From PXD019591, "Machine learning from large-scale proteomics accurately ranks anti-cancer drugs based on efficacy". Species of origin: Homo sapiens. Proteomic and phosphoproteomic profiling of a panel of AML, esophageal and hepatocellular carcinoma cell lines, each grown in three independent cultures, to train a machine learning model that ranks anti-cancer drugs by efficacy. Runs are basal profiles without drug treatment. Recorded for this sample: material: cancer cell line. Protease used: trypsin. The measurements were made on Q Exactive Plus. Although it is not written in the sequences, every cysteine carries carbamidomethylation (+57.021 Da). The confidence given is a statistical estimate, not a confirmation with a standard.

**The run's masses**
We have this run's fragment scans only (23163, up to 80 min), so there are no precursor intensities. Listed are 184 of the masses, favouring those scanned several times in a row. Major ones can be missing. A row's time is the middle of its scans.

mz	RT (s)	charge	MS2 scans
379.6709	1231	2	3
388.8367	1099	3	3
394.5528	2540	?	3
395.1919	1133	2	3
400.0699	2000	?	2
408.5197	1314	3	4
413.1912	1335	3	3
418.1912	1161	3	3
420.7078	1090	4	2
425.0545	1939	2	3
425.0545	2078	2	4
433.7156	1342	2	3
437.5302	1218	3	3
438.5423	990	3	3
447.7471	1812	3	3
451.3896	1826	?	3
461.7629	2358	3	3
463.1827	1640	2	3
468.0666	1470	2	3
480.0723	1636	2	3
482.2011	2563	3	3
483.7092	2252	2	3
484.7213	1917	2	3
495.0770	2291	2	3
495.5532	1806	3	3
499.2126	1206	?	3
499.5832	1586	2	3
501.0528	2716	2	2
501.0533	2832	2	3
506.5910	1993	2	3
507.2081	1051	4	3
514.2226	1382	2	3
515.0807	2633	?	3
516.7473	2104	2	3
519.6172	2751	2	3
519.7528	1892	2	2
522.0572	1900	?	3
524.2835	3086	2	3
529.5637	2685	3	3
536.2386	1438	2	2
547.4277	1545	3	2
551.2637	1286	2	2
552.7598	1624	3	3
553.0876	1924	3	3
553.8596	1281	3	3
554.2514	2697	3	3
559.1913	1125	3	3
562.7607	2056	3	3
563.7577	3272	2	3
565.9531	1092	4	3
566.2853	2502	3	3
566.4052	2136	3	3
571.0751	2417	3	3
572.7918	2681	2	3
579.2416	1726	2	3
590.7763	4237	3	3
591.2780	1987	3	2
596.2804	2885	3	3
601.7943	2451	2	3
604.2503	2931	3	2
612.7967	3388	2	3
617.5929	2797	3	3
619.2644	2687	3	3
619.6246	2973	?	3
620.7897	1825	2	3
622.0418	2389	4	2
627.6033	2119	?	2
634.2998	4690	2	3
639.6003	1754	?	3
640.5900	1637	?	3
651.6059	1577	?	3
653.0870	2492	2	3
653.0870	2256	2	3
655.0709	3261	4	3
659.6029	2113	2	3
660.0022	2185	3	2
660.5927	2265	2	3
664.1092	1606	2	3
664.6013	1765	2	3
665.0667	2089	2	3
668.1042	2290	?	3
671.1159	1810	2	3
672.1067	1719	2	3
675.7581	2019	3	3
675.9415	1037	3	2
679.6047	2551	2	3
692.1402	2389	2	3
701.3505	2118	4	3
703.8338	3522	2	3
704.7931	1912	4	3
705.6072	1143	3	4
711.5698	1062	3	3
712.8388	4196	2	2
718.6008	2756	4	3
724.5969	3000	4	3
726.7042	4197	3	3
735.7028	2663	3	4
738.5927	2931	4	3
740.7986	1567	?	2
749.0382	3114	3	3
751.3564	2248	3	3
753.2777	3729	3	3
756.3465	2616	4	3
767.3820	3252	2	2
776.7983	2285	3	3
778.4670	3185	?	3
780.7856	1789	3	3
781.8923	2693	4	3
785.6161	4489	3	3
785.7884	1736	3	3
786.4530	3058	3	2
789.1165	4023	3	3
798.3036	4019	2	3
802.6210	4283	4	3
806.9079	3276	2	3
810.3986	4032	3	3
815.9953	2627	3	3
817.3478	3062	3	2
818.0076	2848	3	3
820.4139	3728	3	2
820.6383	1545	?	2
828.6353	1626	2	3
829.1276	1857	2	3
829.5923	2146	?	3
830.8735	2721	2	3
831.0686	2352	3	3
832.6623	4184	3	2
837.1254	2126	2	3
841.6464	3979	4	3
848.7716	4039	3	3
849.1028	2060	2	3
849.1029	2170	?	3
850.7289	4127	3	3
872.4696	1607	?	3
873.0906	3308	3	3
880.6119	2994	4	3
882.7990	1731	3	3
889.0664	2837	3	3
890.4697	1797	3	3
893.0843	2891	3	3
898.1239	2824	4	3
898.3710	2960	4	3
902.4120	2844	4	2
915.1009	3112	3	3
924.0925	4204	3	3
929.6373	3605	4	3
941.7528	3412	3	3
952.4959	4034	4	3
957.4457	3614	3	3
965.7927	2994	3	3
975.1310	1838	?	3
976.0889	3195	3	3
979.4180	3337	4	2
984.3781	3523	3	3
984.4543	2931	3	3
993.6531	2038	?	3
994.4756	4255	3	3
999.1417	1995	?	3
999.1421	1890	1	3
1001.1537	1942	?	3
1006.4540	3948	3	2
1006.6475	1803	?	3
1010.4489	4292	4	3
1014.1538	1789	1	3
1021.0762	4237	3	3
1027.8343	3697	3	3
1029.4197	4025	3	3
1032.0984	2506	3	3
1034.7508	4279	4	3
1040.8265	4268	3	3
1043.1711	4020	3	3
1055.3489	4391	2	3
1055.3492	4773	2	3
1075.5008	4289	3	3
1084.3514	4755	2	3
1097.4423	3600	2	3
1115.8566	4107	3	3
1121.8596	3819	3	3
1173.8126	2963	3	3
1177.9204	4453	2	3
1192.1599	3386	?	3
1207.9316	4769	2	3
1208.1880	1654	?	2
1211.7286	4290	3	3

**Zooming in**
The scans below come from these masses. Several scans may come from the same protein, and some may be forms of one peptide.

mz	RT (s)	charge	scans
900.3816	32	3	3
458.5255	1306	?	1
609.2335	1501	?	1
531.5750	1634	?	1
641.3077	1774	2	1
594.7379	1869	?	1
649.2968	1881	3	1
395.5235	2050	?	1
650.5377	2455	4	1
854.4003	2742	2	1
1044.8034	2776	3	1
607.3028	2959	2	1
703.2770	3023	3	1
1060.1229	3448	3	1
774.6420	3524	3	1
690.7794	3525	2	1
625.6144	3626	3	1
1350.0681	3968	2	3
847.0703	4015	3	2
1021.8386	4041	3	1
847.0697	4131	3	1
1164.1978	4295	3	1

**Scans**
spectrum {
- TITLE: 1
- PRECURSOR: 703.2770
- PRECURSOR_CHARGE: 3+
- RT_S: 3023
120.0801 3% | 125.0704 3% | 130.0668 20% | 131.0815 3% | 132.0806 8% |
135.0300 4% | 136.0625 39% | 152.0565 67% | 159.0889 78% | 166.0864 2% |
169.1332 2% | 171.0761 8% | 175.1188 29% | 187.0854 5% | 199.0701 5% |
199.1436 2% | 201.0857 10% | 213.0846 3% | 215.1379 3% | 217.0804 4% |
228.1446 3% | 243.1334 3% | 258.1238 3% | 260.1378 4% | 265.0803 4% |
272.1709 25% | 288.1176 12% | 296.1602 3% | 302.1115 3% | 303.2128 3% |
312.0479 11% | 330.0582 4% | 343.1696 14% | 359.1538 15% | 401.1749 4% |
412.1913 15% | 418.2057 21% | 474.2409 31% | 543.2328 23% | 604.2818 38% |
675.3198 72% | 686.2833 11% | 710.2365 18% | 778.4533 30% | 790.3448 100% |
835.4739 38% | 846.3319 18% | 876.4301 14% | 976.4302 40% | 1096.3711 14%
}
Fragment assignments:
- 175.1188: y1
- 418.2057: y3
- 604.2818: y4
- 675.3198: y5
- 790.3448: y6
- 976.4302: y7
- 228.1446: b2
- 343.1696: b3
- 401.1749: y3-NH3
- 412.1913: b4-H3PO4
- 543.2328: b5-H3PO4
- 710.2365: b6-H2O
- 359.1538: b7-H3PO4^2+
- 846.3319: b8-H3PO4
- 199.0701: internal-SE-H2O
- 217.0804: internal-SE
- 258.1238: internal-AW
- 302.1115: internal-WD
- 159.0889: immonium W
Best match: RADS[Phospho]MSSESTWDAWNER
Confidence: fairly high
Not ruled out: none found

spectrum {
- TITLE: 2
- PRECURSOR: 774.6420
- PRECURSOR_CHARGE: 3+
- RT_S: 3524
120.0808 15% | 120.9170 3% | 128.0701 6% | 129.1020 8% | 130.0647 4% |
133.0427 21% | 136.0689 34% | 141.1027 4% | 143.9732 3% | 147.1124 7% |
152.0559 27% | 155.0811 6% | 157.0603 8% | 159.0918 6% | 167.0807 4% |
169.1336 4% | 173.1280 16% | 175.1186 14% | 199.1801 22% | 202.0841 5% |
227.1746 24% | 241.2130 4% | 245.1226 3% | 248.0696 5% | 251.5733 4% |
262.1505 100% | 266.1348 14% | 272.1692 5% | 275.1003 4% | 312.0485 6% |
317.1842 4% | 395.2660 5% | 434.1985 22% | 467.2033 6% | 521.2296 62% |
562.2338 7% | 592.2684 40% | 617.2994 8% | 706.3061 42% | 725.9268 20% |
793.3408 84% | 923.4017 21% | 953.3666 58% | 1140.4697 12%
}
Fragment assignments:
- 175.1186: y1
- 262.1505: y2
- 434.1985: y4
- 521.2296: y5
- 592.2684: y6
- 706.3061: y7
- 793.3408: y8
- 953.3666: y9
- 155.0811: b2
- 245.1226: y2-NH3
- 467.2033: b5-H2O
- 248.0696: internal-CS
- 133.0427: immonium C(cam)
- 159.0918: immonium W
Best match: GPGSWWTSTES[Phospho]LCSNASGDSR
Confidence: very low
Not ruled out: GPGS[Phospho]WWTSTESLCSNASGDSR - very low; GPGSWWTS[Phospho]TESLCSNASGDSR - very low; GPGSWWTST[Phospho]ESLCSNASGDSR - very low

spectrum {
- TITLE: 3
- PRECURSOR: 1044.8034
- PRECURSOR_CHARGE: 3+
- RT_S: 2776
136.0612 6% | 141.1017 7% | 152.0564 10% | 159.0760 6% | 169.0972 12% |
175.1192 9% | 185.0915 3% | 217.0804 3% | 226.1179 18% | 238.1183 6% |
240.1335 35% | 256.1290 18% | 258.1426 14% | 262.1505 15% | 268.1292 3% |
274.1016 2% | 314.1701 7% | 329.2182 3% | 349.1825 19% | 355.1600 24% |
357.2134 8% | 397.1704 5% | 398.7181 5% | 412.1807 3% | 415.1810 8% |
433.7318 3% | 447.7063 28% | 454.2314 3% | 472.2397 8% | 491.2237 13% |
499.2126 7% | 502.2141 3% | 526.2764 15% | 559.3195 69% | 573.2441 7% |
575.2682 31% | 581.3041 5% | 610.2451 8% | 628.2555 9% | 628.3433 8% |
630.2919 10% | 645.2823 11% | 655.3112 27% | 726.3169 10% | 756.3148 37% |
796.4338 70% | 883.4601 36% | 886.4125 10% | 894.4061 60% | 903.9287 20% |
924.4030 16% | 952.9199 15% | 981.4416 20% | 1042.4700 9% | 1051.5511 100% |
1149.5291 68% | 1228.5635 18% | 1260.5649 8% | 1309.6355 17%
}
Fragment assignments:
- 175.1192: y1
- 262.1505: y2
- 349.1825: y3
- 559.3195: y5
- 726.3169: y6
- 894.4061: y8
- 447.7063: y8^2+
- 981.4416: y9
- 491.2237: y9^2+
- 1149.5291: y11
- 575.2682: y11^2+
- 952.9199: y18^2+
- 159.0760: b2
- 258.1426: b3
- 357.2134: b4
- 472.2397: b5
- 886.4125: b9
- 1228.5635: b13
- 628.3433: y6-H3PO4
- 796.4338: y8-H3PO4
- 398.7181: y8-H3PO4^2+
- 883.4601: y9-H3PO4
- 1051.5511: y11-H3PO4
- 526.2764: y11-H3PO4^2+
- 1260.5649: y12-NH3
- 630.2919: y12-H2O^2+
- 903.9287: y18-H3PO4^2+
- 240.1335: b3-H2O
- 454.2314: b5-H2O
- 1042.4700: b11-H2O
- 329.2182: a4
- 141.1017: internal-PA-CO
- 169.0972: internal-PA
- 185.0915: internal-PS
- 217.0804: internal-ES
- 226.1179: internal-PQ
- 238.1183: internal-SPA-H2O
- 256.1290: internal-SPA
- 274.1016: internal-EGS
- 314.1701: internal-VVD
- 355.1600: internal-PQE
- 412.1807: internal-PQEG
- 415.1810: internal-PSTE
- 499.2126: internal-PQEGS
- 502.2141: internal-PSTES
- 628.2555: internal-PQEGSE
Best match: ASVVDPSTESSPAPQEGSEQPASPAS[Phospho]PLSSR
Confidence: fairly high
Not ruled out: none found

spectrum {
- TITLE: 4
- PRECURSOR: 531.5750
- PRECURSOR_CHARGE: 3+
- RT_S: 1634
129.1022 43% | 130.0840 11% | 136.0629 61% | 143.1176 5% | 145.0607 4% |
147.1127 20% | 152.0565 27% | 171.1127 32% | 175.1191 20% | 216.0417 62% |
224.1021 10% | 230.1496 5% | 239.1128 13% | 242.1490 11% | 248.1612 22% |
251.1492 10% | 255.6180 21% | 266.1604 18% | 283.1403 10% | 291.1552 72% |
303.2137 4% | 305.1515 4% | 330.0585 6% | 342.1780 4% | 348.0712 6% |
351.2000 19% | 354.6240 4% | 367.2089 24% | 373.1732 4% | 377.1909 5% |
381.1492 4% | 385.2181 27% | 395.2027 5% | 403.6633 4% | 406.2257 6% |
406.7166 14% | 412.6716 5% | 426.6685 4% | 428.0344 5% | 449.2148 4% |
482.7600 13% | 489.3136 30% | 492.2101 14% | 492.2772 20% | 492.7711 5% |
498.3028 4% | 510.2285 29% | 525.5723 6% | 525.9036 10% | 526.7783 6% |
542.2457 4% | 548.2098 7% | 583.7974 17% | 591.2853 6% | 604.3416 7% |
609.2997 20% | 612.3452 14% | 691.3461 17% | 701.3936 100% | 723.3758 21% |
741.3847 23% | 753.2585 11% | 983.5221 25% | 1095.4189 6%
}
Fragment assignments:
- 147.1127: y1
- 248.1612: y2
- 385.2181: y3
- 498.3028: y4
- 612.3452: y5
- 741.3847: y6
- 542.2457: y8^2+
- 266.1604: b2
- 395.2027: b3
- 510.2285: b4
- 255.6180: b4^2+
- 609.2997: b5
- 305.1515: b5^2+
- 426.6685: b6^2+
- 1095.4189: b8
- 548.2098: b8^2+
- 129.1022: y1-H2O
- 130.0840: y1-NH3
- 230.1496: y2-H2O
- 723.3758: y6-H2O
- 377.1909: b3-H2O
- 591.2853: b5-H2O
- 367.2089: a3
- 525.5723: precursor-H2O^3+
- 525.9036: precursor-NH3^3+
- 373.1732: internal-KED
- 216.0417: immonium Y(ph)
Best match: HKEDVY[Phospho]ENLHTK
Confidence: high
Not ruled out: none found

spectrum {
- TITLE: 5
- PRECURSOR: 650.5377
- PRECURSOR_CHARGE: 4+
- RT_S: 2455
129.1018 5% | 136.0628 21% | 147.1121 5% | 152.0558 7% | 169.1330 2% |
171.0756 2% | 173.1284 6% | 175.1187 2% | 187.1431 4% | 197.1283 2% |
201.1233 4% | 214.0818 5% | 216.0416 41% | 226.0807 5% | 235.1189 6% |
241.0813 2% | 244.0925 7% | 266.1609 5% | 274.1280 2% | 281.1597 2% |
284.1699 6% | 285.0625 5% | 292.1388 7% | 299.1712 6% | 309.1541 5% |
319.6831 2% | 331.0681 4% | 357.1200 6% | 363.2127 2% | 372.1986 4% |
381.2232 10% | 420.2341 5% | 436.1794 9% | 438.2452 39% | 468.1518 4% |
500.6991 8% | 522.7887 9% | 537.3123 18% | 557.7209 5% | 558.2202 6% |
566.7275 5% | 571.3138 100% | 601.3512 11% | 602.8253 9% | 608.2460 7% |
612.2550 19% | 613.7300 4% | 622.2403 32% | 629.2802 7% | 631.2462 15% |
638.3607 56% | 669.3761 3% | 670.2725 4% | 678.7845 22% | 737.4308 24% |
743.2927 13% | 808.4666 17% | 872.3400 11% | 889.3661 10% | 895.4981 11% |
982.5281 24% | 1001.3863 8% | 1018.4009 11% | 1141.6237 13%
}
Fragment assignments:
- 147.1121: y1
- 284.1699: y2
- 381.2232: y3
- 438.2452: y4
- 537.3123: y5
- 638.3607: y6
- 319.6831: y6^2+
- 737.4308: y7
- 808.4666: y8
- 895.4981: y9
- 299.1712: y9^3+
- 982.5281: y10
- 372.1986: b3
- 629.2802: b5
- 889.3661: b7
- 1018.4009: b8
- 566.7275: b9^2+
- 631.2462: b10^2+
- 129.1018: y1-H2O
- 266.1609: y2-H2O
- 363.2127: y3-H2O
- 420.2341: y4-H2O
- 612.2550: b5-NH3
- 743.2927: b6-NH3
- 872.3400: b7-NH3
- 436.1794: b7-H2O^2+
- 1001.3863: b8-NH3
- 500.6991: b8-H2O^2+
- 557.7209: b9-H2O^2+
- 558.2202: b9-NH3^2+
- 622.2403: b10-H2O^2+
- 678.7845: b11-H2O^2+
- 173.1284: internal-VT-CO
- 201.1233: internal-VT
- 226.0807: internal-EN-H2O
- 235.1189: internal-PH
- 244.0925: internal-EN
- 292.1388: internal-GPH
- 331.0681: internal-Y[Phospho]S
- 357.1200: internal-LY[Phospho]
- 216.0416: immonium Y(ph)
Best match: QSRPCMEENELY[Phospho]SSAVTVGPHK
Confidence: medium
Not ruled out: QSRPCMEENELYS[Phospho]SAVTVGPHK - very low

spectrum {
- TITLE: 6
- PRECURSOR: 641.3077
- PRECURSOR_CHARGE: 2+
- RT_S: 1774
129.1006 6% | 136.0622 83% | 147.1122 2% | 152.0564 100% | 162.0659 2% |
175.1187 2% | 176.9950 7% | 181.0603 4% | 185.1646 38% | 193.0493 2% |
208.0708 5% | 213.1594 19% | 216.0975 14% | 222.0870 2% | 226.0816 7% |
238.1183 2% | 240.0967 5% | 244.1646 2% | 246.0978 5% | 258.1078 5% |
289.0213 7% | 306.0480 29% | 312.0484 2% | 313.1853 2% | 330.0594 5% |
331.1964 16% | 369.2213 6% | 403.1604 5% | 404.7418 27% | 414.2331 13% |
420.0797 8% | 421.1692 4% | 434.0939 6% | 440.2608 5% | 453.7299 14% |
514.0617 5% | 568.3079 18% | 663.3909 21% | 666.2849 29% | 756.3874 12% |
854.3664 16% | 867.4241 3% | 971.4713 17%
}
Fragment assignments:
- 147.1122: y1
- 331.1964: y3
- 666.2849: y6
- 854.3664: y8
- 213.1594: b2
- 129.1006: y1-H2O
- 313.1853: y3-H2O
- 414.2331: y4-H3PO4
- 568.3079: y6-H3PO4
- 756.3874: y8-H3PO4
- 971.4713: y10-H3PO4
- 185.1646: a2
Best match: VLSQSTPGT[Phospho]PSK
Confidence: high
Not ruled out: none found

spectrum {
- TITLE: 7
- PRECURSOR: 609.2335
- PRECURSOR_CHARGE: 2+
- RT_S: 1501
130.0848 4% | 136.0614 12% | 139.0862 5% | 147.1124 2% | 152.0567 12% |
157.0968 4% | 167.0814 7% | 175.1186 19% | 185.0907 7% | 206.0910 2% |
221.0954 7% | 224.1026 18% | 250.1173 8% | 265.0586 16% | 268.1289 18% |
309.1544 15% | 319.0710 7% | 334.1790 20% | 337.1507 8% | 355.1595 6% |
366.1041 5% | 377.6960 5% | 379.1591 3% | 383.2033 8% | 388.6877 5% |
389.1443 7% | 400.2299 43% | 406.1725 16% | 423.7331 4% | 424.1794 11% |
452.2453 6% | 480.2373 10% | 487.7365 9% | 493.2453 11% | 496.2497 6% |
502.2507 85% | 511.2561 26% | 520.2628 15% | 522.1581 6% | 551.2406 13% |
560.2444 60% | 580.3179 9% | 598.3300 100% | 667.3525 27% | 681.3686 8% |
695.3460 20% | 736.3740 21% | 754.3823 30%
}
Fragment assignments:
- 175.1186: y1
- 400.2299: y3
- 598.3300: y5
- 265.0586: b2
- 366.1041: b3
- 383.2033: y3-NH3
- 580.3179: y5-H2O
- 667.3525: y6-H3PO4
- 334.1790: y6-H3PO4^2+
- 754.3823: y7-H3PO4
- 377.6960: y7-H3PO4^2+
- 167.0814: b2-H3PO4
- 268.1289: b3-H3PO4
- 355.1595: b4-H3PO4
- 522.1581: b5-H3PO4
- 560.2444: precursor-H3PO4^2+
Best match: S[Phospho]PTSS[Phospho]PTPQR
Confidence: fairly high
Not ruled out: none found

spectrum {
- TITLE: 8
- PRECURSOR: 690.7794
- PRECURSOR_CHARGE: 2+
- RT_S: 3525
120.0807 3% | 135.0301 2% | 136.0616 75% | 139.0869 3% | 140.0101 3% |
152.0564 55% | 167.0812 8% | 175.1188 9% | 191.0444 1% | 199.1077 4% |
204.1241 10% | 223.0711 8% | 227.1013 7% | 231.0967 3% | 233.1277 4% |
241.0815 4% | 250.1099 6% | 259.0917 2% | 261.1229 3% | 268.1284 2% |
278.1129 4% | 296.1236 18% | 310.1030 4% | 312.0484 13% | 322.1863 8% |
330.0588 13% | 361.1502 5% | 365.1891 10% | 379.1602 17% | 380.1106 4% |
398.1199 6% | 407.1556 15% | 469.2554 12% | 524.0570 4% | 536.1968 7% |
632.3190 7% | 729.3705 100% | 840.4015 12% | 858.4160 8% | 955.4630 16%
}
Fragment assignments:
- 175.1188: y1
- 322.1863: y2
- 469.2554: y3
- 632.3190: y4
- 729.3705: y5
- 365.1891: y5^2+
- 858.4160: y6
- 955.4630: y7
- 259.0917: b2
- 840.4015: y6-H2O
- 241.0815: b2-H2O
- 231.0967: a2
- 120.0807: immonium F
Best match: EES[Phospho]PEPYFFR
Confidence: high
Not ruled out: none found

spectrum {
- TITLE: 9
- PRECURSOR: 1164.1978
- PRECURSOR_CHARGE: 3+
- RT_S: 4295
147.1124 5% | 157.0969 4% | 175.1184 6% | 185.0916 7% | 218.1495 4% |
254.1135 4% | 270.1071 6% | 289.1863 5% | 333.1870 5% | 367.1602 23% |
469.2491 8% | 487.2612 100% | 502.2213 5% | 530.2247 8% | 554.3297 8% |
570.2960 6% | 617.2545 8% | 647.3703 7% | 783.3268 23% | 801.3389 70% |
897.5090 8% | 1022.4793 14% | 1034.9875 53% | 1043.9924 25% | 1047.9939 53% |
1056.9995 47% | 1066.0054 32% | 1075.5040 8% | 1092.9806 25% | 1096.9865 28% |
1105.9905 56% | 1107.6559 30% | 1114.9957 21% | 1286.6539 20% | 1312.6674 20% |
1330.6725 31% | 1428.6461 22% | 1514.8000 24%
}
Fragment assignments:
- 147.1124: y1
- 218.1495: y2
- 289.1863: y3
- 647.3703: y7
- 897.5090: y9
- 1107.6559: y11
- 554.3297: y11^2+
- 1514.8000: y14
- 185.0916: b2
- 254.1135: b3-H3PO4
- 157.0969: a2
Best match: SPS[Phospho]PSQYSMVSDAETESIFMEPIHLSSAIAAK
Confidence: very low
Not ruled out: S[Phospho]PSPSQYSMVSDAETESIFMEPIHLSSAIAAK - very low; SPSPSQY[Phospho]SMVSDAETESIFMEPIHLSSAIAAK - very low; SPSPSQYSMVS[Phospho]DAETESIFMEPIHLSSAIAAK - very low

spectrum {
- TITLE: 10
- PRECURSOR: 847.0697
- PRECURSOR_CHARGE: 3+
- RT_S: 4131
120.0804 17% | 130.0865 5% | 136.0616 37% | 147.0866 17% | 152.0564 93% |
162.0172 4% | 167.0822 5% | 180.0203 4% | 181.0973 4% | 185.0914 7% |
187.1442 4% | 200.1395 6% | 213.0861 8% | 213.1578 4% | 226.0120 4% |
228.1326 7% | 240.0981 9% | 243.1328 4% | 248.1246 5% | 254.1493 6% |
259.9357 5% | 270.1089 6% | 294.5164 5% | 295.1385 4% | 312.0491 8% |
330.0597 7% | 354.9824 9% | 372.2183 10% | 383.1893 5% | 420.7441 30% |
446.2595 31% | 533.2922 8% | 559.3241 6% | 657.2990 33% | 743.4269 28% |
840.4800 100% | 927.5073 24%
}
Fragment assignments:
- 446.2595: y4
- 533.2922: y5
- 743.4269: y7
- 372.2183: y7^2+
- 840.4800: y8
- 420.7441: y8^2+
- 927.5073: y9
- 130.0865: y1-NH3
- 181.0973: b2-H3PO4
- 657.2990: b6-H3PO4
- 167.0822: internal-SP-H2O
- 185.0914: internal-SP
- 213.1578: internal-LV
- 243.1328: internal-LE
Best match: T[Phospho]PS[Phospho]PLVLEGTIEQSSPPLSPTTK
Confidence: medium
Not ruled out: none found

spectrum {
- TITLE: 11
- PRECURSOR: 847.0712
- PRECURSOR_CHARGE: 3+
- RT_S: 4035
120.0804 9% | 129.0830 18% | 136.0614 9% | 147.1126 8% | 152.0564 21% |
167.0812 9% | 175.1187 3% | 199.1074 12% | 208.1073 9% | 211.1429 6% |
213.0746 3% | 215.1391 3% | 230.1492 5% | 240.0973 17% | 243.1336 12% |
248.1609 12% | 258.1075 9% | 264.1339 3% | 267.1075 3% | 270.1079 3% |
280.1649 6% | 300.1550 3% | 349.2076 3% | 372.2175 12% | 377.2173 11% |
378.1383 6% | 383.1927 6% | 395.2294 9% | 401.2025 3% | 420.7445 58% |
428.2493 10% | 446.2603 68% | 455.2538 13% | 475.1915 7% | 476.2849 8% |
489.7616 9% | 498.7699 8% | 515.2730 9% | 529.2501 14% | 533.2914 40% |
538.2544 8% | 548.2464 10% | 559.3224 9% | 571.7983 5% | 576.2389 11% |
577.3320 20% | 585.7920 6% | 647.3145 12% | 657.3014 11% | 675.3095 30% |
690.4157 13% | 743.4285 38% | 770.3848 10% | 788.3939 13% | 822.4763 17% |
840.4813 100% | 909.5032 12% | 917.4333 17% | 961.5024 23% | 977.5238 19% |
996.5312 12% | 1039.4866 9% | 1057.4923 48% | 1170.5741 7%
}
Fragment assignments:
- 147.1126: y1
- 248.1609: y2
- 349.2076: y3
- 446.2603: y4
- 533.2914: y5
- 743.4285: y7
- 372.2175: y7^2+
- 840.4813: y8
- 420.7445: y8^2+
- 199.1074: b2
- 576.2389: b5
- 675.3095: b6
- 788.3939: b7
- 917.4333: b8
- 230.1492: y2-H2O
- 428.2493: y4-H2O
- 822.4763: y8-H2O
- 909.5032: y9-H3PO4
- 455.2538: y9-H3PO4^2+
- 996.5312: y10-H3PO4
- 498.7699: y10-H3PO4^2+
- 577.3320: b6-H3PO4
- 657.3014: b6-H2O
- 690.4157: b7-H3PO4
- 770.3848: b7-H2O
- 977.5238: b10-H3PO4
- 1057.4923: b10-H2O
- 1170.5741: b11-H2O
- 548.2464: a5
- 647.3145: a6
- 211.1429: internal-PL
- 215.1391: internal-TI
- 240.0973: internal-EQ-H2O
- 243.1336: internal-LE
- 258.1075: internal-EQ
- 300.1550: internal-LEG
- 395.2294: internal-PPLS
- 401.2025: internal-LEGT
- 475.1915: internal-PS[Phospho]PL
Best match: TPS[Phospho]PLVLEGTIEQSS[Phospho]PPLSPTTK
Confidence: fairly high
Not ruled out: T[Phospho]PSPLVLEGTIEQSS[Phospho]PPLSPTTK - very low

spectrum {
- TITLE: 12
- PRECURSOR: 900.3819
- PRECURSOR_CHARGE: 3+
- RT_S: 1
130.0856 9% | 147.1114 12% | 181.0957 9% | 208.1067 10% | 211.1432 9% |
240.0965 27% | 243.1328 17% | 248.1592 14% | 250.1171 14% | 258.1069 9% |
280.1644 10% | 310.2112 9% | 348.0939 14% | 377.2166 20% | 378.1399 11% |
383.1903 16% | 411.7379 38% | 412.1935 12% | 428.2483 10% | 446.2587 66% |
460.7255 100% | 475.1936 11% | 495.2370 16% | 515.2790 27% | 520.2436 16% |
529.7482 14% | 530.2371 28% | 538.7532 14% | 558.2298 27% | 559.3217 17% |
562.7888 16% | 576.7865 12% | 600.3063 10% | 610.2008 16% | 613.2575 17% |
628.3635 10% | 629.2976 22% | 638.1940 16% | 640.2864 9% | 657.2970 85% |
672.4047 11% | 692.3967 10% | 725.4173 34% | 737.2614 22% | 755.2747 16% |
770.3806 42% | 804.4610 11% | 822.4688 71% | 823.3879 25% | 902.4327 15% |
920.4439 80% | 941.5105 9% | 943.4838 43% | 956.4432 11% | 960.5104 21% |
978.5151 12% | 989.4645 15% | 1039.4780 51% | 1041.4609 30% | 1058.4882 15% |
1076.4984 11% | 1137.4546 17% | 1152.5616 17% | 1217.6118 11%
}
Relative to scan 11, the neutral mass is about 159.93 Da heavier. Shared peaks include that scan's y1, y2 and y4.
Fragment assignments:
- 147.1114: y1
- 248.1592: y2
- 446.2587: y4
- 613.2575: y5
- 823.3879: y7
- 920.4439: y8
- 460.7255: y8^2+
- 755.2747: b6
- 130.0856: y1-NH3
- 428.2483: y4-H2O
- 515.2790: y5-H3PO4
- 628.3635: y6-H3PO4
- 725.4173: y7-H3PO4
- 822.4688: y8-H3PO4
- 902.4327: y8-H2O
- 411.7379: y8-H3PO4^2+
- 989.4645: y9-H3PO4
- 495.2370: y9-H3PO4^2+
- 1076.4984: y10-H3PO4
- 538.7532: y10-H3PO4^2+
- 181.0957: b2-H3PO4
- 348.0939: b3-H3PO4
- 558.2298: b5-H3PO4
- 638.1940: b5-H2O
- 657.2970: b6-H3PO4
- 737.2614: b6-H2O
- 770.3806: b7-H3PO4
- 956.4432: b9-H3PO4
- 1137.4546: b10-H2O
- 211.1432: internal-PL
- 240.0965: internal-EQ-H2O
- 243.1328: internal-LE
- 258.1069: internal-EQ
- 310.2112: internal-PLV
- 378.1399: internal-S[Phospho]PL
- 475.1936: internal-PS[Phospho]PL
Best match: T[Phospho]PS[Phospho]PLVLEGTIEQSS[Phospho]PPLS[Phospho]PTTK
Confidence: fairly high
Not ruled out: none found

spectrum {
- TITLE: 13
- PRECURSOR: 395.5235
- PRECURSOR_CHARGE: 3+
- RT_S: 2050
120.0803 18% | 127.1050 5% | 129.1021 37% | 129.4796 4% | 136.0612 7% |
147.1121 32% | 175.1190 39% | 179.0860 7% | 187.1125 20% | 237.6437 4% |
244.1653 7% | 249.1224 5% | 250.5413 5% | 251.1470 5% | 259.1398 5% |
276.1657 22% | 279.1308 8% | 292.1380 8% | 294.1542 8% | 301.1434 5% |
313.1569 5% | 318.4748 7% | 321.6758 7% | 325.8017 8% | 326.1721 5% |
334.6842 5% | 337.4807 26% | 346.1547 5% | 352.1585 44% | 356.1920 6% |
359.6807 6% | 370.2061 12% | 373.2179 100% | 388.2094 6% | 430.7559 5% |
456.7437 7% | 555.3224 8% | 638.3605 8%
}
Fragment assignments:
- 175.1190: y1
- 276.1657: y2
- 373.2179: y3
- 187.1125: y3^2+
- 259.1398: y2-NH3
- 356.1920: y3-NH3
- 456.7437: b9-H3PO4^2+
Best match: ILHSHGS[Phospho]PTR
Confidence: very low
Not ruled out: ILHS[Phospho]HGSPTR - very low

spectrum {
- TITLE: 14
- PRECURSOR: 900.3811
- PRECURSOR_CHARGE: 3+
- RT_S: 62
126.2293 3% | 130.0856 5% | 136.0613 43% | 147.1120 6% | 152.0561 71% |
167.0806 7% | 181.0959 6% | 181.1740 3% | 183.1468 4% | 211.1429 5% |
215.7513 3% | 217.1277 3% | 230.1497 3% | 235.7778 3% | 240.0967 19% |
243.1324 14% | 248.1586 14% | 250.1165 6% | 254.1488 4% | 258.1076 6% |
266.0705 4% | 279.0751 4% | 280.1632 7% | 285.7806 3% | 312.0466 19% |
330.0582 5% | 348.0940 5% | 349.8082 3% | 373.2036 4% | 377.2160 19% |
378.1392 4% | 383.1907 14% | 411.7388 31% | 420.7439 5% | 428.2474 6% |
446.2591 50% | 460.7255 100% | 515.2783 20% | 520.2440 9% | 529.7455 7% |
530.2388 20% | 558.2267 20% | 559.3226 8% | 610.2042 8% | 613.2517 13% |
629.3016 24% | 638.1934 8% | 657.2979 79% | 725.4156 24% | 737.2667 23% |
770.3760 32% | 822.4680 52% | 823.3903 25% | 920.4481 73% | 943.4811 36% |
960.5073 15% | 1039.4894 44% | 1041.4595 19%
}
The same precursor as scan 12. Shared peaks include that scan's y1, y2, y4, y5, y7, y8 and y8^2+.
Fragment assignments:
- 147.1120: y1
- 248.1586: y2
- 446.2591: y4
- 613.2517: y5
- 823.3903: y7
- 920.4481: y8
- 460.7255: y8^2+
- 279.0751: b2
- 130.0856: y1-NH3
- 230.1497: y2-H2O
- 428.2474: y4-H2O
- 515.2783: y5-H3PO4
- 725.4156: y7-H3PO4
- 822.4680: y8-H3PO4
- 411.7388: y8-H3PO4^2+
- 181.0959: b2-H3PO4
- 348.0940: b3-H3PO4
- 558.2267: b5-H3PO4
- 638.1934: b5-H2O
- 657.2979: b6-H3PO4
- 737.2667: b6-H2O
- 770.3760: b7-H3PO4
- 183.1468: internal-PL-CO
- 211.1429: internal-PL
- 240.0967: internal-EQ-H2O
- 243.1324: internal-LE
- 258.1076: internal-EQ
- 378.1392: internal-S[Phospho]PL
Best match: T[Phospho]PS[Phospho]PLVLEGTIEQSS[Phospho]PPLS[Phospho]PTTK
Confidence: low
Not ruled out: T[Phospho]PS[Phospho]PLVLEGTIEQS[Phospho]SPPLS[Phospho]PTTK - very low; T[Phospho]PS[Phospho]PLVLEGT[Phospho]IEQSSPPLS[Phospho]PTTK - very low

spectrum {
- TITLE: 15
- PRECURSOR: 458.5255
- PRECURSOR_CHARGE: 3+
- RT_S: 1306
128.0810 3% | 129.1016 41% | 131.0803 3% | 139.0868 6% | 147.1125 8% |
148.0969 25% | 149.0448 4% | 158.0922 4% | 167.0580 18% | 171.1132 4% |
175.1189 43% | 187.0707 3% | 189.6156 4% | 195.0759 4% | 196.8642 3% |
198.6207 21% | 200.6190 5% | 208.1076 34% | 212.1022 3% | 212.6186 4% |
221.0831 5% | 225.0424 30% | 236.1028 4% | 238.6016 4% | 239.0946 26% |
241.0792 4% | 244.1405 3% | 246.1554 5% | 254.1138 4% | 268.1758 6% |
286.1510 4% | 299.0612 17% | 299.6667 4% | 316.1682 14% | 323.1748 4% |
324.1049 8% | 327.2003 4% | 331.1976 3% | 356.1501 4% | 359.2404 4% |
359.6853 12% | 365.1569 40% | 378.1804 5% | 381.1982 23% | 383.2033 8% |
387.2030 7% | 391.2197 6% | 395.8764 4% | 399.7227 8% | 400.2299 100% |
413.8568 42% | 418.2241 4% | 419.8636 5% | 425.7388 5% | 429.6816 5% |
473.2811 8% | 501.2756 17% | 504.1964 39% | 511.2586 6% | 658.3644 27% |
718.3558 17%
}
Fragment assignments:
- 175.1189: y1
- 400.2299: y3
- 200.6190: y3^2+
- 501.2756: y4
- 299.6667: y5^2+
- 324.1049: b2
- 158.0922: y1-NH3
- 286.1510: y2-NH3
- 383.2033: y3-NH3
- 504.1964: b4-H2O
- 212.6186: b4-H3PO4^2+
- 511.2586: b5-H3PO4
Best match: RS[Phospho]PTSS[Phospho]PTPQR
Confidence: low
Not ruled out: RSPTS[Phospho]S[Phospho]PTPQR - very low; RSPT[Phospho]SS[Phospho]PTPQR - very low

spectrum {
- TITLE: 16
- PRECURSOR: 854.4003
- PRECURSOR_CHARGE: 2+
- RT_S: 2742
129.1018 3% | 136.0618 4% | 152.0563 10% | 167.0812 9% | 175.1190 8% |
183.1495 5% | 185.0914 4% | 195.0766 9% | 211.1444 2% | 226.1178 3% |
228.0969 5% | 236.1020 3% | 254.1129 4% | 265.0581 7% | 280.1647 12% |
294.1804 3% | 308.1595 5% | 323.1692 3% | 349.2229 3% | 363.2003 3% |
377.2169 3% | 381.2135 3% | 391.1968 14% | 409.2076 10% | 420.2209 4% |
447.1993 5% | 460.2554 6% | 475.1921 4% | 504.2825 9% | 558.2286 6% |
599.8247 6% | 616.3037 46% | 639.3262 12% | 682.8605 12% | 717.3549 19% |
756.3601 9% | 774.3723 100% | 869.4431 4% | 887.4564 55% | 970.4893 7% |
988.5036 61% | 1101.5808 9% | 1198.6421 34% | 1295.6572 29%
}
Fragment assignments:
- 175.1190: y1
- 616.3037: y5
- 717.3549: y6
- 774.3723: y7
- 887.4564: y8
- 988.5036: y9
- 1101.5808: y10
- 1198.6421: y11
- 599.8247: y11^2+
- 756.3601: y7-H2O
- 869.4431: y8-H2O
- 970.4893: y9-H2O
- 682.8605: y13-H3PO4^2+
- 228.0969: b3-H2O
- 167.0812: internal-SP-H2O
- 183.1495: internal-PL-CO
- 185.0914: internal-SP
- 211.1444: internal-PL
- 265.0581: internal-PS[Phospho]
- 475.1921: internal-PS[Phospho]PL
Best match: ASSPS[Phospho]PLTIGTPESQR
Confidence: fairly high
Not ruled out: ASS[Phospho]PSPLTIGTPESQR - very low

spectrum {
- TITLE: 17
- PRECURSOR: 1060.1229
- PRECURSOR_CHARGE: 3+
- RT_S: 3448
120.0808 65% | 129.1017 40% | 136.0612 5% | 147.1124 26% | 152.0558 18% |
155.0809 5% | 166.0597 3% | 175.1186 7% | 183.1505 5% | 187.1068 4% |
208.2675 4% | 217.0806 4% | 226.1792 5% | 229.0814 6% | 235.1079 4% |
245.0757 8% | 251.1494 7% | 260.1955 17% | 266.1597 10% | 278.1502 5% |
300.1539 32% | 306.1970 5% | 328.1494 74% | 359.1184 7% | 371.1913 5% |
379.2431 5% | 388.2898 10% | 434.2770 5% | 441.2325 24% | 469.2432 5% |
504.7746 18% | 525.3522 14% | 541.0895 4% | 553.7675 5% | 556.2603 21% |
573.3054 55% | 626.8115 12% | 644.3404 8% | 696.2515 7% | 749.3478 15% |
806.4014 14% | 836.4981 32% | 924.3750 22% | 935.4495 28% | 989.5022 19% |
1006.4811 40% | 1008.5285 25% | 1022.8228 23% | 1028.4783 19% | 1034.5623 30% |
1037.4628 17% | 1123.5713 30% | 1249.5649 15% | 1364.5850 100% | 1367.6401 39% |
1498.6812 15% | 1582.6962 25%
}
Fragment assignments:
- 147.1124: y1
- 260.1955: y2
- 388.2898: y3
- 525.3522: y4
- 553.7675: y9^2+
- 229.0814: b2
- 328.1494: b3
- 441.2325: b4
- 556.2603: b5
- 806.4014: b7
- 935.4495: b8
- 1006.4811: b9
- 1249.5649: b12
- 1364.5850: b13
- 1582.6962: b15
- 129.1017: y1-H2O
- 836.4981: y7-H3PO4
- 504.7746: y9-H3PO4^2+
- 1123.5713: y10-H3PO4
- 626.8115: y11-H3PO4^2+
- 1367.6401: y12-H3PO4
- 1498.6812: y13-H3PO4
- 300.1539: a3
- 217.0806: internal-ED-CO
- 245.0757: internal-ED
- 251.1494: internal-LH
- 266.1597: internal-HK
- 359.1184: internal-GGED
- 379.2431: internal-IHK
- 120.0808: immonium F
Best match: [Acetyl]-ADVLDLHEAGGEDFAMDEDGDES[Phospho]IHKLK
Confidence: high
Not ruled out: none found

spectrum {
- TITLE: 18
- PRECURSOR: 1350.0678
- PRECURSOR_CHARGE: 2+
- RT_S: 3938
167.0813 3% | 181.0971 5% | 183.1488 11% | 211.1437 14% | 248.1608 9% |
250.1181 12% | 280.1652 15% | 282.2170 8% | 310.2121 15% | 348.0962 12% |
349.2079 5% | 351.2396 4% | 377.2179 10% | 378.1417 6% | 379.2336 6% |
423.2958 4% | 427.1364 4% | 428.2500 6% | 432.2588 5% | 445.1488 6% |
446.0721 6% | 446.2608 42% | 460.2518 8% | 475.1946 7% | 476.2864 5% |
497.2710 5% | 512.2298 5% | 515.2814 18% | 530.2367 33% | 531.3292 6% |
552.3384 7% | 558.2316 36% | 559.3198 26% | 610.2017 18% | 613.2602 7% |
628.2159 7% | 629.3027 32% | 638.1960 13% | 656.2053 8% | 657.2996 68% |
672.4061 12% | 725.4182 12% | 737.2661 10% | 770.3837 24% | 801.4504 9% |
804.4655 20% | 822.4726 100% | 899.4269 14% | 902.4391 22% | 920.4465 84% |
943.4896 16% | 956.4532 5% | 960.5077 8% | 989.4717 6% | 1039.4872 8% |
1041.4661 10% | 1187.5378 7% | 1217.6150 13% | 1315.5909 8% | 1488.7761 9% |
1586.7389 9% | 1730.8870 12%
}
The same neutral mass as scan 12, in a different charge state, but 66 min later. The peaks in common include that scan's y2, y4, y5 and y8.
Fragment assignments:
- 248.1608: y2
- 349.2079: y3
- 446.2608: y4
- 613.2602: y5
- 920.4465: y8
- 446.0721: b3
- 656.2053: b5
- 428.2500: y4-H2O
- 515.2814: y5-H3PO4
- 725.4182: y7-H3PO4
- 822.4726: y8-H3PO4
- 902.4391: y8-H2O
- 989.4717: y9-H3PO4
- 181.0971: b2-H3PO4
- 348.0962: b3-H3PO4
- 445.1488: b4-H3PO4
- 558.2316: b5-H3PO4
- 638.1960: b5-H2O
- 657.2996: b6-H3PO4
- 737.2661: b6-H2O
- 770.3837: b7-H3PO4
- 899.4269: b8-H3PO4
- 956.4532: b9-H3PO4
- 628.2159: a5
- 183.1488: internal-PL-CO
- 211.1437: internal-PL
- 310.2121: internal-PLV
- 378.1417: internal-S[Phospho]PL
- 423.2958: internal-PLVL
- 475.1946: internal-PS[Phospho]PL
- 552.3384: internal-PLVLE
Best match: T[Phospho]PS[Phospho]PLVLEGTIEQSS[Phospho]PPLS[Phospho]PTTK
Confidence: fairly high
Not ruled out: none found

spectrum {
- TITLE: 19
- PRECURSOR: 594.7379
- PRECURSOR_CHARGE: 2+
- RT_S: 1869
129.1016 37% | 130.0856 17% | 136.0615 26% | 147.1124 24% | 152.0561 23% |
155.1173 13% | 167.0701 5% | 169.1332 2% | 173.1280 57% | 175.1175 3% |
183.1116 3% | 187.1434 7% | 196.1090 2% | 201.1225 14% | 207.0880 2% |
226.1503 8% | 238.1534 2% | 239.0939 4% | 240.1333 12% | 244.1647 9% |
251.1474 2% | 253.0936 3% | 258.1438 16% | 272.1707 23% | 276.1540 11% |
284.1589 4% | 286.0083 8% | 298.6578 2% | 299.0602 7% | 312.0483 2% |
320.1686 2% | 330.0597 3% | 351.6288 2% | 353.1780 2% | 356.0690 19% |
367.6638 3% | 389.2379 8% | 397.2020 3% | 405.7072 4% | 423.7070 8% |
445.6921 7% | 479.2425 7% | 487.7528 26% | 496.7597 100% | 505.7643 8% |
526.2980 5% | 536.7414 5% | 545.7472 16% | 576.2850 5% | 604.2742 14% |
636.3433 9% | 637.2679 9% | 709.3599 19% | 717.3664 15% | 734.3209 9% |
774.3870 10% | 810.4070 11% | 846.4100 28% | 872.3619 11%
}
Fragment assignments:
- 147.1124: y1
- 276.1540: y2
- 389.2379: y3
- 526.2980: y4
- 129.1016: y1-H2O
- 130.0856: y1-NH3
- 258.1438: y2-H2O
- 709.3599: y6-H3PO4
- 810.4070: y7-H3PO4
- 405.7072: y7-H3PO4^2+
- 445.6921: y7-H2O^2+
- 183.1116: b2-H3PO4
- 284.1589: b3-H3PO4
- 351.6288: b6-H3PO4^2+
- 253.0936: a2
- 545.7472: precursor-H3PO4^2+
Best match: S[Phospho]LTNS[Phospho]HLEK
Confidence: medium
Not ruled out: SLT[Phospho]NS[Phospho]HLEK - very low

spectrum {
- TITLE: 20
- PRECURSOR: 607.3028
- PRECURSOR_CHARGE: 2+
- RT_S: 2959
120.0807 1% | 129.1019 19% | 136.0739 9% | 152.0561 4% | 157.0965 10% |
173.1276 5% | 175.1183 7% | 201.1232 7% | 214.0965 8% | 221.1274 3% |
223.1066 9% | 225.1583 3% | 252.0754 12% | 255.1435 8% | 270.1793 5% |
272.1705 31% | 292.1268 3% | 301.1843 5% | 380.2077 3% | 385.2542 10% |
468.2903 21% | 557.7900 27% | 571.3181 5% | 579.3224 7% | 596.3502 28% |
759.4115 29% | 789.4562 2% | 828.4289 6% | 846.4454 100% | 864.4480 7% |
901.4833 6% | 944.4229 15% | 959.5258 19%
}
Fragment assignments:
- 175.1183: y1
- 272.1705: y2
- 385.2542: y3
- 944.4229: y7
- 157.0965: b2
- 270.1793: b3
- 255.1435: y2-NH3
- 468.2903: y4-H3PO4
- 596.3502: y5-H3PO4
- 759.4115: y6-H3PO4
- 380.2077: y6-H3PO4^2+
- 846.4454: y7-H3PO4
- 959.5258: y8-H3PO4
- 129.1019: a2
- 173.1276: internal-IS-CO
- 201.1232: internal-IS
- 292.1268: internal-YQ
- 136.0739: immonium Y
Best match: GVISYQT[Phospho]LPR
Confidence: high
Not ruled out: none found

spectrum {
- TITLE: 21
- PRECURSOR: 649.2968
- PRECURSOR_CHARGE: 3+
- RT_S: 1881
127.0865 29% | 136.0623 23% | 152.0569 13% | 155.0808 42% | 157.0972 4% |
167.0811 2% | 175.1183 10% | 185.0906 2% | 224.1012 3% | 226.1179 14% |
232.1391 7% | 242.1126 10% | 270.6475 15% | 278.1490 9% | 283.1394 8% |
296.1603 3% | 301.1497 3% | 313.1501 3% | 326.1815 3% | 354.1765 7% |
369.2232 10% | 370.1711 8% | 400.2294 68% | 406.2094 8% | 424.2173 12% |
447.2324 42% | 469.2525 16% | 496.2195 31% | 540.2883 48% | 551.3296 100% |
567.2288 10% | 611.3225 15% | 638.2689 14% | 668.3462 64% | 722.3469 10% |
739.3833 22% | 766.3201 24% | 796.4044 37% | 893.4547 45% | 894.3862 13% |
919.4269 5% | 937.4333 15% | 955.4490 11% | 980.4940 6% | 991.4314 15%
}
Fragment assignments:
- 175.1183: y1
- 232.1391: y2
- 400.2294: y4
- 567.2288: y5
- 638.2689: y6
- 766.3201: y8
- 894.3862: y10
- 991.4314: y11
- 496.2195: y11^2+
- 155.0808: b2
- 424.2173: b5
- 955.4490: b11
- 469.2525: y5-H3PO4
- 540.2883: y6-H3PO4
- 270.6475: y6-H3PO4^2+
- 611.3225: y7-H3PO4
- 668.3462: y8-H3PO4
- 739.3833: y9-H3PO4
- 796.4044: y10-H3PO4
- 893.4547: y11-H3PO4
- 447.2324: y11-H3PO4^2+
- 980.4940: y12-H3PO4
- 406.2094: b5-H2O
- 722.3469: b9-H2O
- 937.4333: b11-H2O
- 127.0865: a2
- 157.0972: internal-SP-CO
- 167.0811: internal-SP-H2O
- 185.0906: internal-SP
- 224.1012: internal-SPG-H2O
- 226.1179: internal-PGA
- 242.1126: internal-SPG
- 278.1490: internal-PPT-H2O
- 283.1394: internal-PGAG
- 296.1603: internal-PPT
- 301.1497: internal-TAQ
- 313.1501: internal-QSP
- 354.1765: internal-PGAGA
- 370.1711: internal-QSPG
Best match: GPPTAGSTAQSPGAGAAS[Phospho]PAGR
Confidence: high
Not ruled out: none found

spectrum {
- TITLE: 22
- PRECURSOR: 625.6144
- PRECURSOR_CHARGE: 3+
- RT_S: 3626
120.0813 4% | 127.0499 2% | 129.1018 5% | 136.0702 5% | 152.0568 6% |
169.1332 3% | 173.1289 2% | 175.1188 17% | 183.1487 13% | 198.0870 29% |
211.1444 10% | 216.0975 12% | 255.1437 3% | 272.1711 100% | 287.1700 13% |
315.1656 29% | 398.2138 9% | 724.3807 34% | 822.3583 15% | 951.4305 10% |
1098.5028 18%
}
Fragment assignments: -
Best match: no peptide assigned

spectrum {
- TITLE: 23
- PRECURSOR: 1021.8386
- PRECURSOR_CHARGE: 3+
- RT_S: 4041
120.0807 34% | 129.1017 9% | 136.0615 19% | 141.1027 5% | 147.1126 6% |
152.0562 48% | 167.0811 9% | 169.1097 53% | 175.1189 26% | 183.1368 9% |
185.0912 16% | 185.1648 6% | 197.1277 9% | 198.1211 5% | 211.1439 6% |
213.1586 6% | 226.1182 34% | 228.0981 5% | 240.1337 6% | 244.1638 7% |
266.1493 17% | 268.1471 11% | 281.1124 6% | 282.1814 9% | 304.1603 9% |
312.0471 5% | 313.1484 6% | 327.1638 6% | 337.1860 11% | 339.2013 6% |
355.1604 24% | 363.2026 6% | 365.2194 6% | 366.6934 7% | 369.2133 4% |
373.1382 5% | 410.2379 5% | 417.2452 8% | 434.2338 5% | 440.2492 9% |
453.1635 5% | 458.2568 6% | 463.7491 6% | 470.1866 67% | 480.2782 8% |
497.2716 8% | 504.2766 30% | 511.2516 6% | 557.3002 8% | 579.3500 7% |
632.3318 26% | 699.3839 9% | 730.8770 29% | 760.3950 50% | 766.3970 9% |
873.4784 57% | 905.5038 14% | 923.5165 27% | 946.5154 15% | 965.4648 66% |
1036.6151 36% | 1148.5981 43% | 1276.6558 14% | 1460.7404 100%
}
Fragment assignments:
- 175.1189: y1
- 304.1603: y2
- 417.2452: y3
- 504.2766: y4
- 632.3318: y5
- 760.3950: y6
- 873.4784: y7
- 1148.5981: y9
- 1276.6558: y10
- 1460.7404: y12
- 730.8770: y12^2+
- 965.4648: y16^2+
- 213.1586: b2
- 458.2568: b5
- 282.1814: b3-H2O
- 369.2133: b4-H2O
- 440.2492: b5-H2O
- 923.5165: b10-H3PO4
- 1036.6151: b11-H3PO4
- 185.1648: a2
- 167.0811: internal-PS-H2O
- 185.0912: internal-PS
- 198.1211: internal-PQ-CO
- 211.1439: internal-IP
- 226.1182: internal-PQ
- 313.1484: internal-PSQ
- 339.2013: internal-IPQ
- 355.1604: internal-PQE
- 470.1866: internal-PQED
- 120.0807: immonium F
Best match: LVSSAVS[Phospho]PSIIPQEDPSQQFLQQSLER
Confidence: fairly high
Not ruled out: LVSSAVSPS[Phospho]IIPQEDPSQQFLQQSLER - very low

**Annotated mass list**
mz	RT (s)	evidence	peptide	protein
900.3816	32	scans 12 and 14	T[Phospho]PS[Phospho]PLVLEGTIEQSS[Phospho]PPLS[Phospho]PTTK	LSP1
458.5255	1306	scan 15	RS[Phospho]PTSS[Phospho]PTPQR (site uncertain)	DNM1
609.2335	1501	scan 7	S[Phospho]PTSS[Phospho]PTPQR	DNM1
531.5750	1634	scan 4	HKEDVY[Phospho]ENLHTK	PTPN6
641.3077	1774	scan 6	VLSQSTPGT[Phospho]PSK	LIN54
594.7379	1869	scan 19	S[Phospho]LTNS[Phospho]HLEK (site uncertain)	SLC38A1
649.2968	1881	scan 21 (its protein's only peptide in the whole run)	GPPTAGSTAQSPGAGAAS[Phospho]PAGR	MYCN (rests on one peptide)
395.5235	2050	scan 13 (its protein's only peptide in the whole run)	ILHSHGS[Phospho]PTR (only a guess)	ABRA, if the peptide is right (rests on one peptide)
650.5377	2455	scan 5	QSRPCMEENELY[Phospho]SSAVTVGPHK (site uncertain)	DOK2
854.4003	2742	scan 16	ASSPS[Phospho]PLTIGTPESQR (site uncertain)	DCP1A
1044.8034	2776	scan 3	ASVVDPSTESSPAPQEGSEQPASPAS[Phospho]PLSSR	TBC1D9B
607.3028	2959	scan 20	GVISYQT[Phospho]LPR	PLEKHA5
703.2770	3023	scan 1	RADS[Phospho]MSSESTWDAWNER	STYXL2
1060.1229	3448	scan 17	[Acetyl]-ADVLDLHEAGGEDFAMDEDGDES[Phospho]IHKLK	RBM8A
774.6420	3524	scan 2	GPGSWWTSTES[Phospho]LCSNASGDSR (only a guess)	KANK2, if the peptide is right
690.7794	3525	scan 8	EES[Phospho]PEPYFFR	STYXL2
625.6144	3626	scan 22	no label	-
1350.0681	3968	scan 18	T[Phospho]PS[Phospho]PLVLEGTIEQSS[Phospho]PPLS[Phospho]PTTK	LSP1
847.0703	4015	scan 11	TPS[Phospho]PLVLEGTIEQSS[Phospho]PPLSPTTK (site uncertain)	LSP1
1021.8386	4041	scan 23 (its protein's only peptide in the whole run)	LVSSAVS[Phospho]PSIIPQEDPSQQFLQQSLER (site uncertain)	INTS4 (rests on one peptide)
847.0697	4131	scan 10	T[Phospho]PS[Phospho]PLVLEGTIEQSSPPLSPTTK (uncertain)	LSP1, if the peptide is right
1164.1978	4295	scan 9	SPS[Phospho]PSQYSMVSDAETESIFMEPIHLSSAIAAK (only a guess)	STYXL2, if the peptide is right

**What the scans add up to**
- Scans 1 and 8: 2 peptides of Serine/threonine/tyrosine-interacting-like protein 2 (STYXL2, Q5VZP5). These scans cover residues 467-483 and 1034-1043 of its 1158 residues. Scan 9 may belong here too.
- Scans 7 and 15: 2 peptides of Dynamin-1 (DNM1, Q05193). These scans cover residues 773-783 of its 864 residues.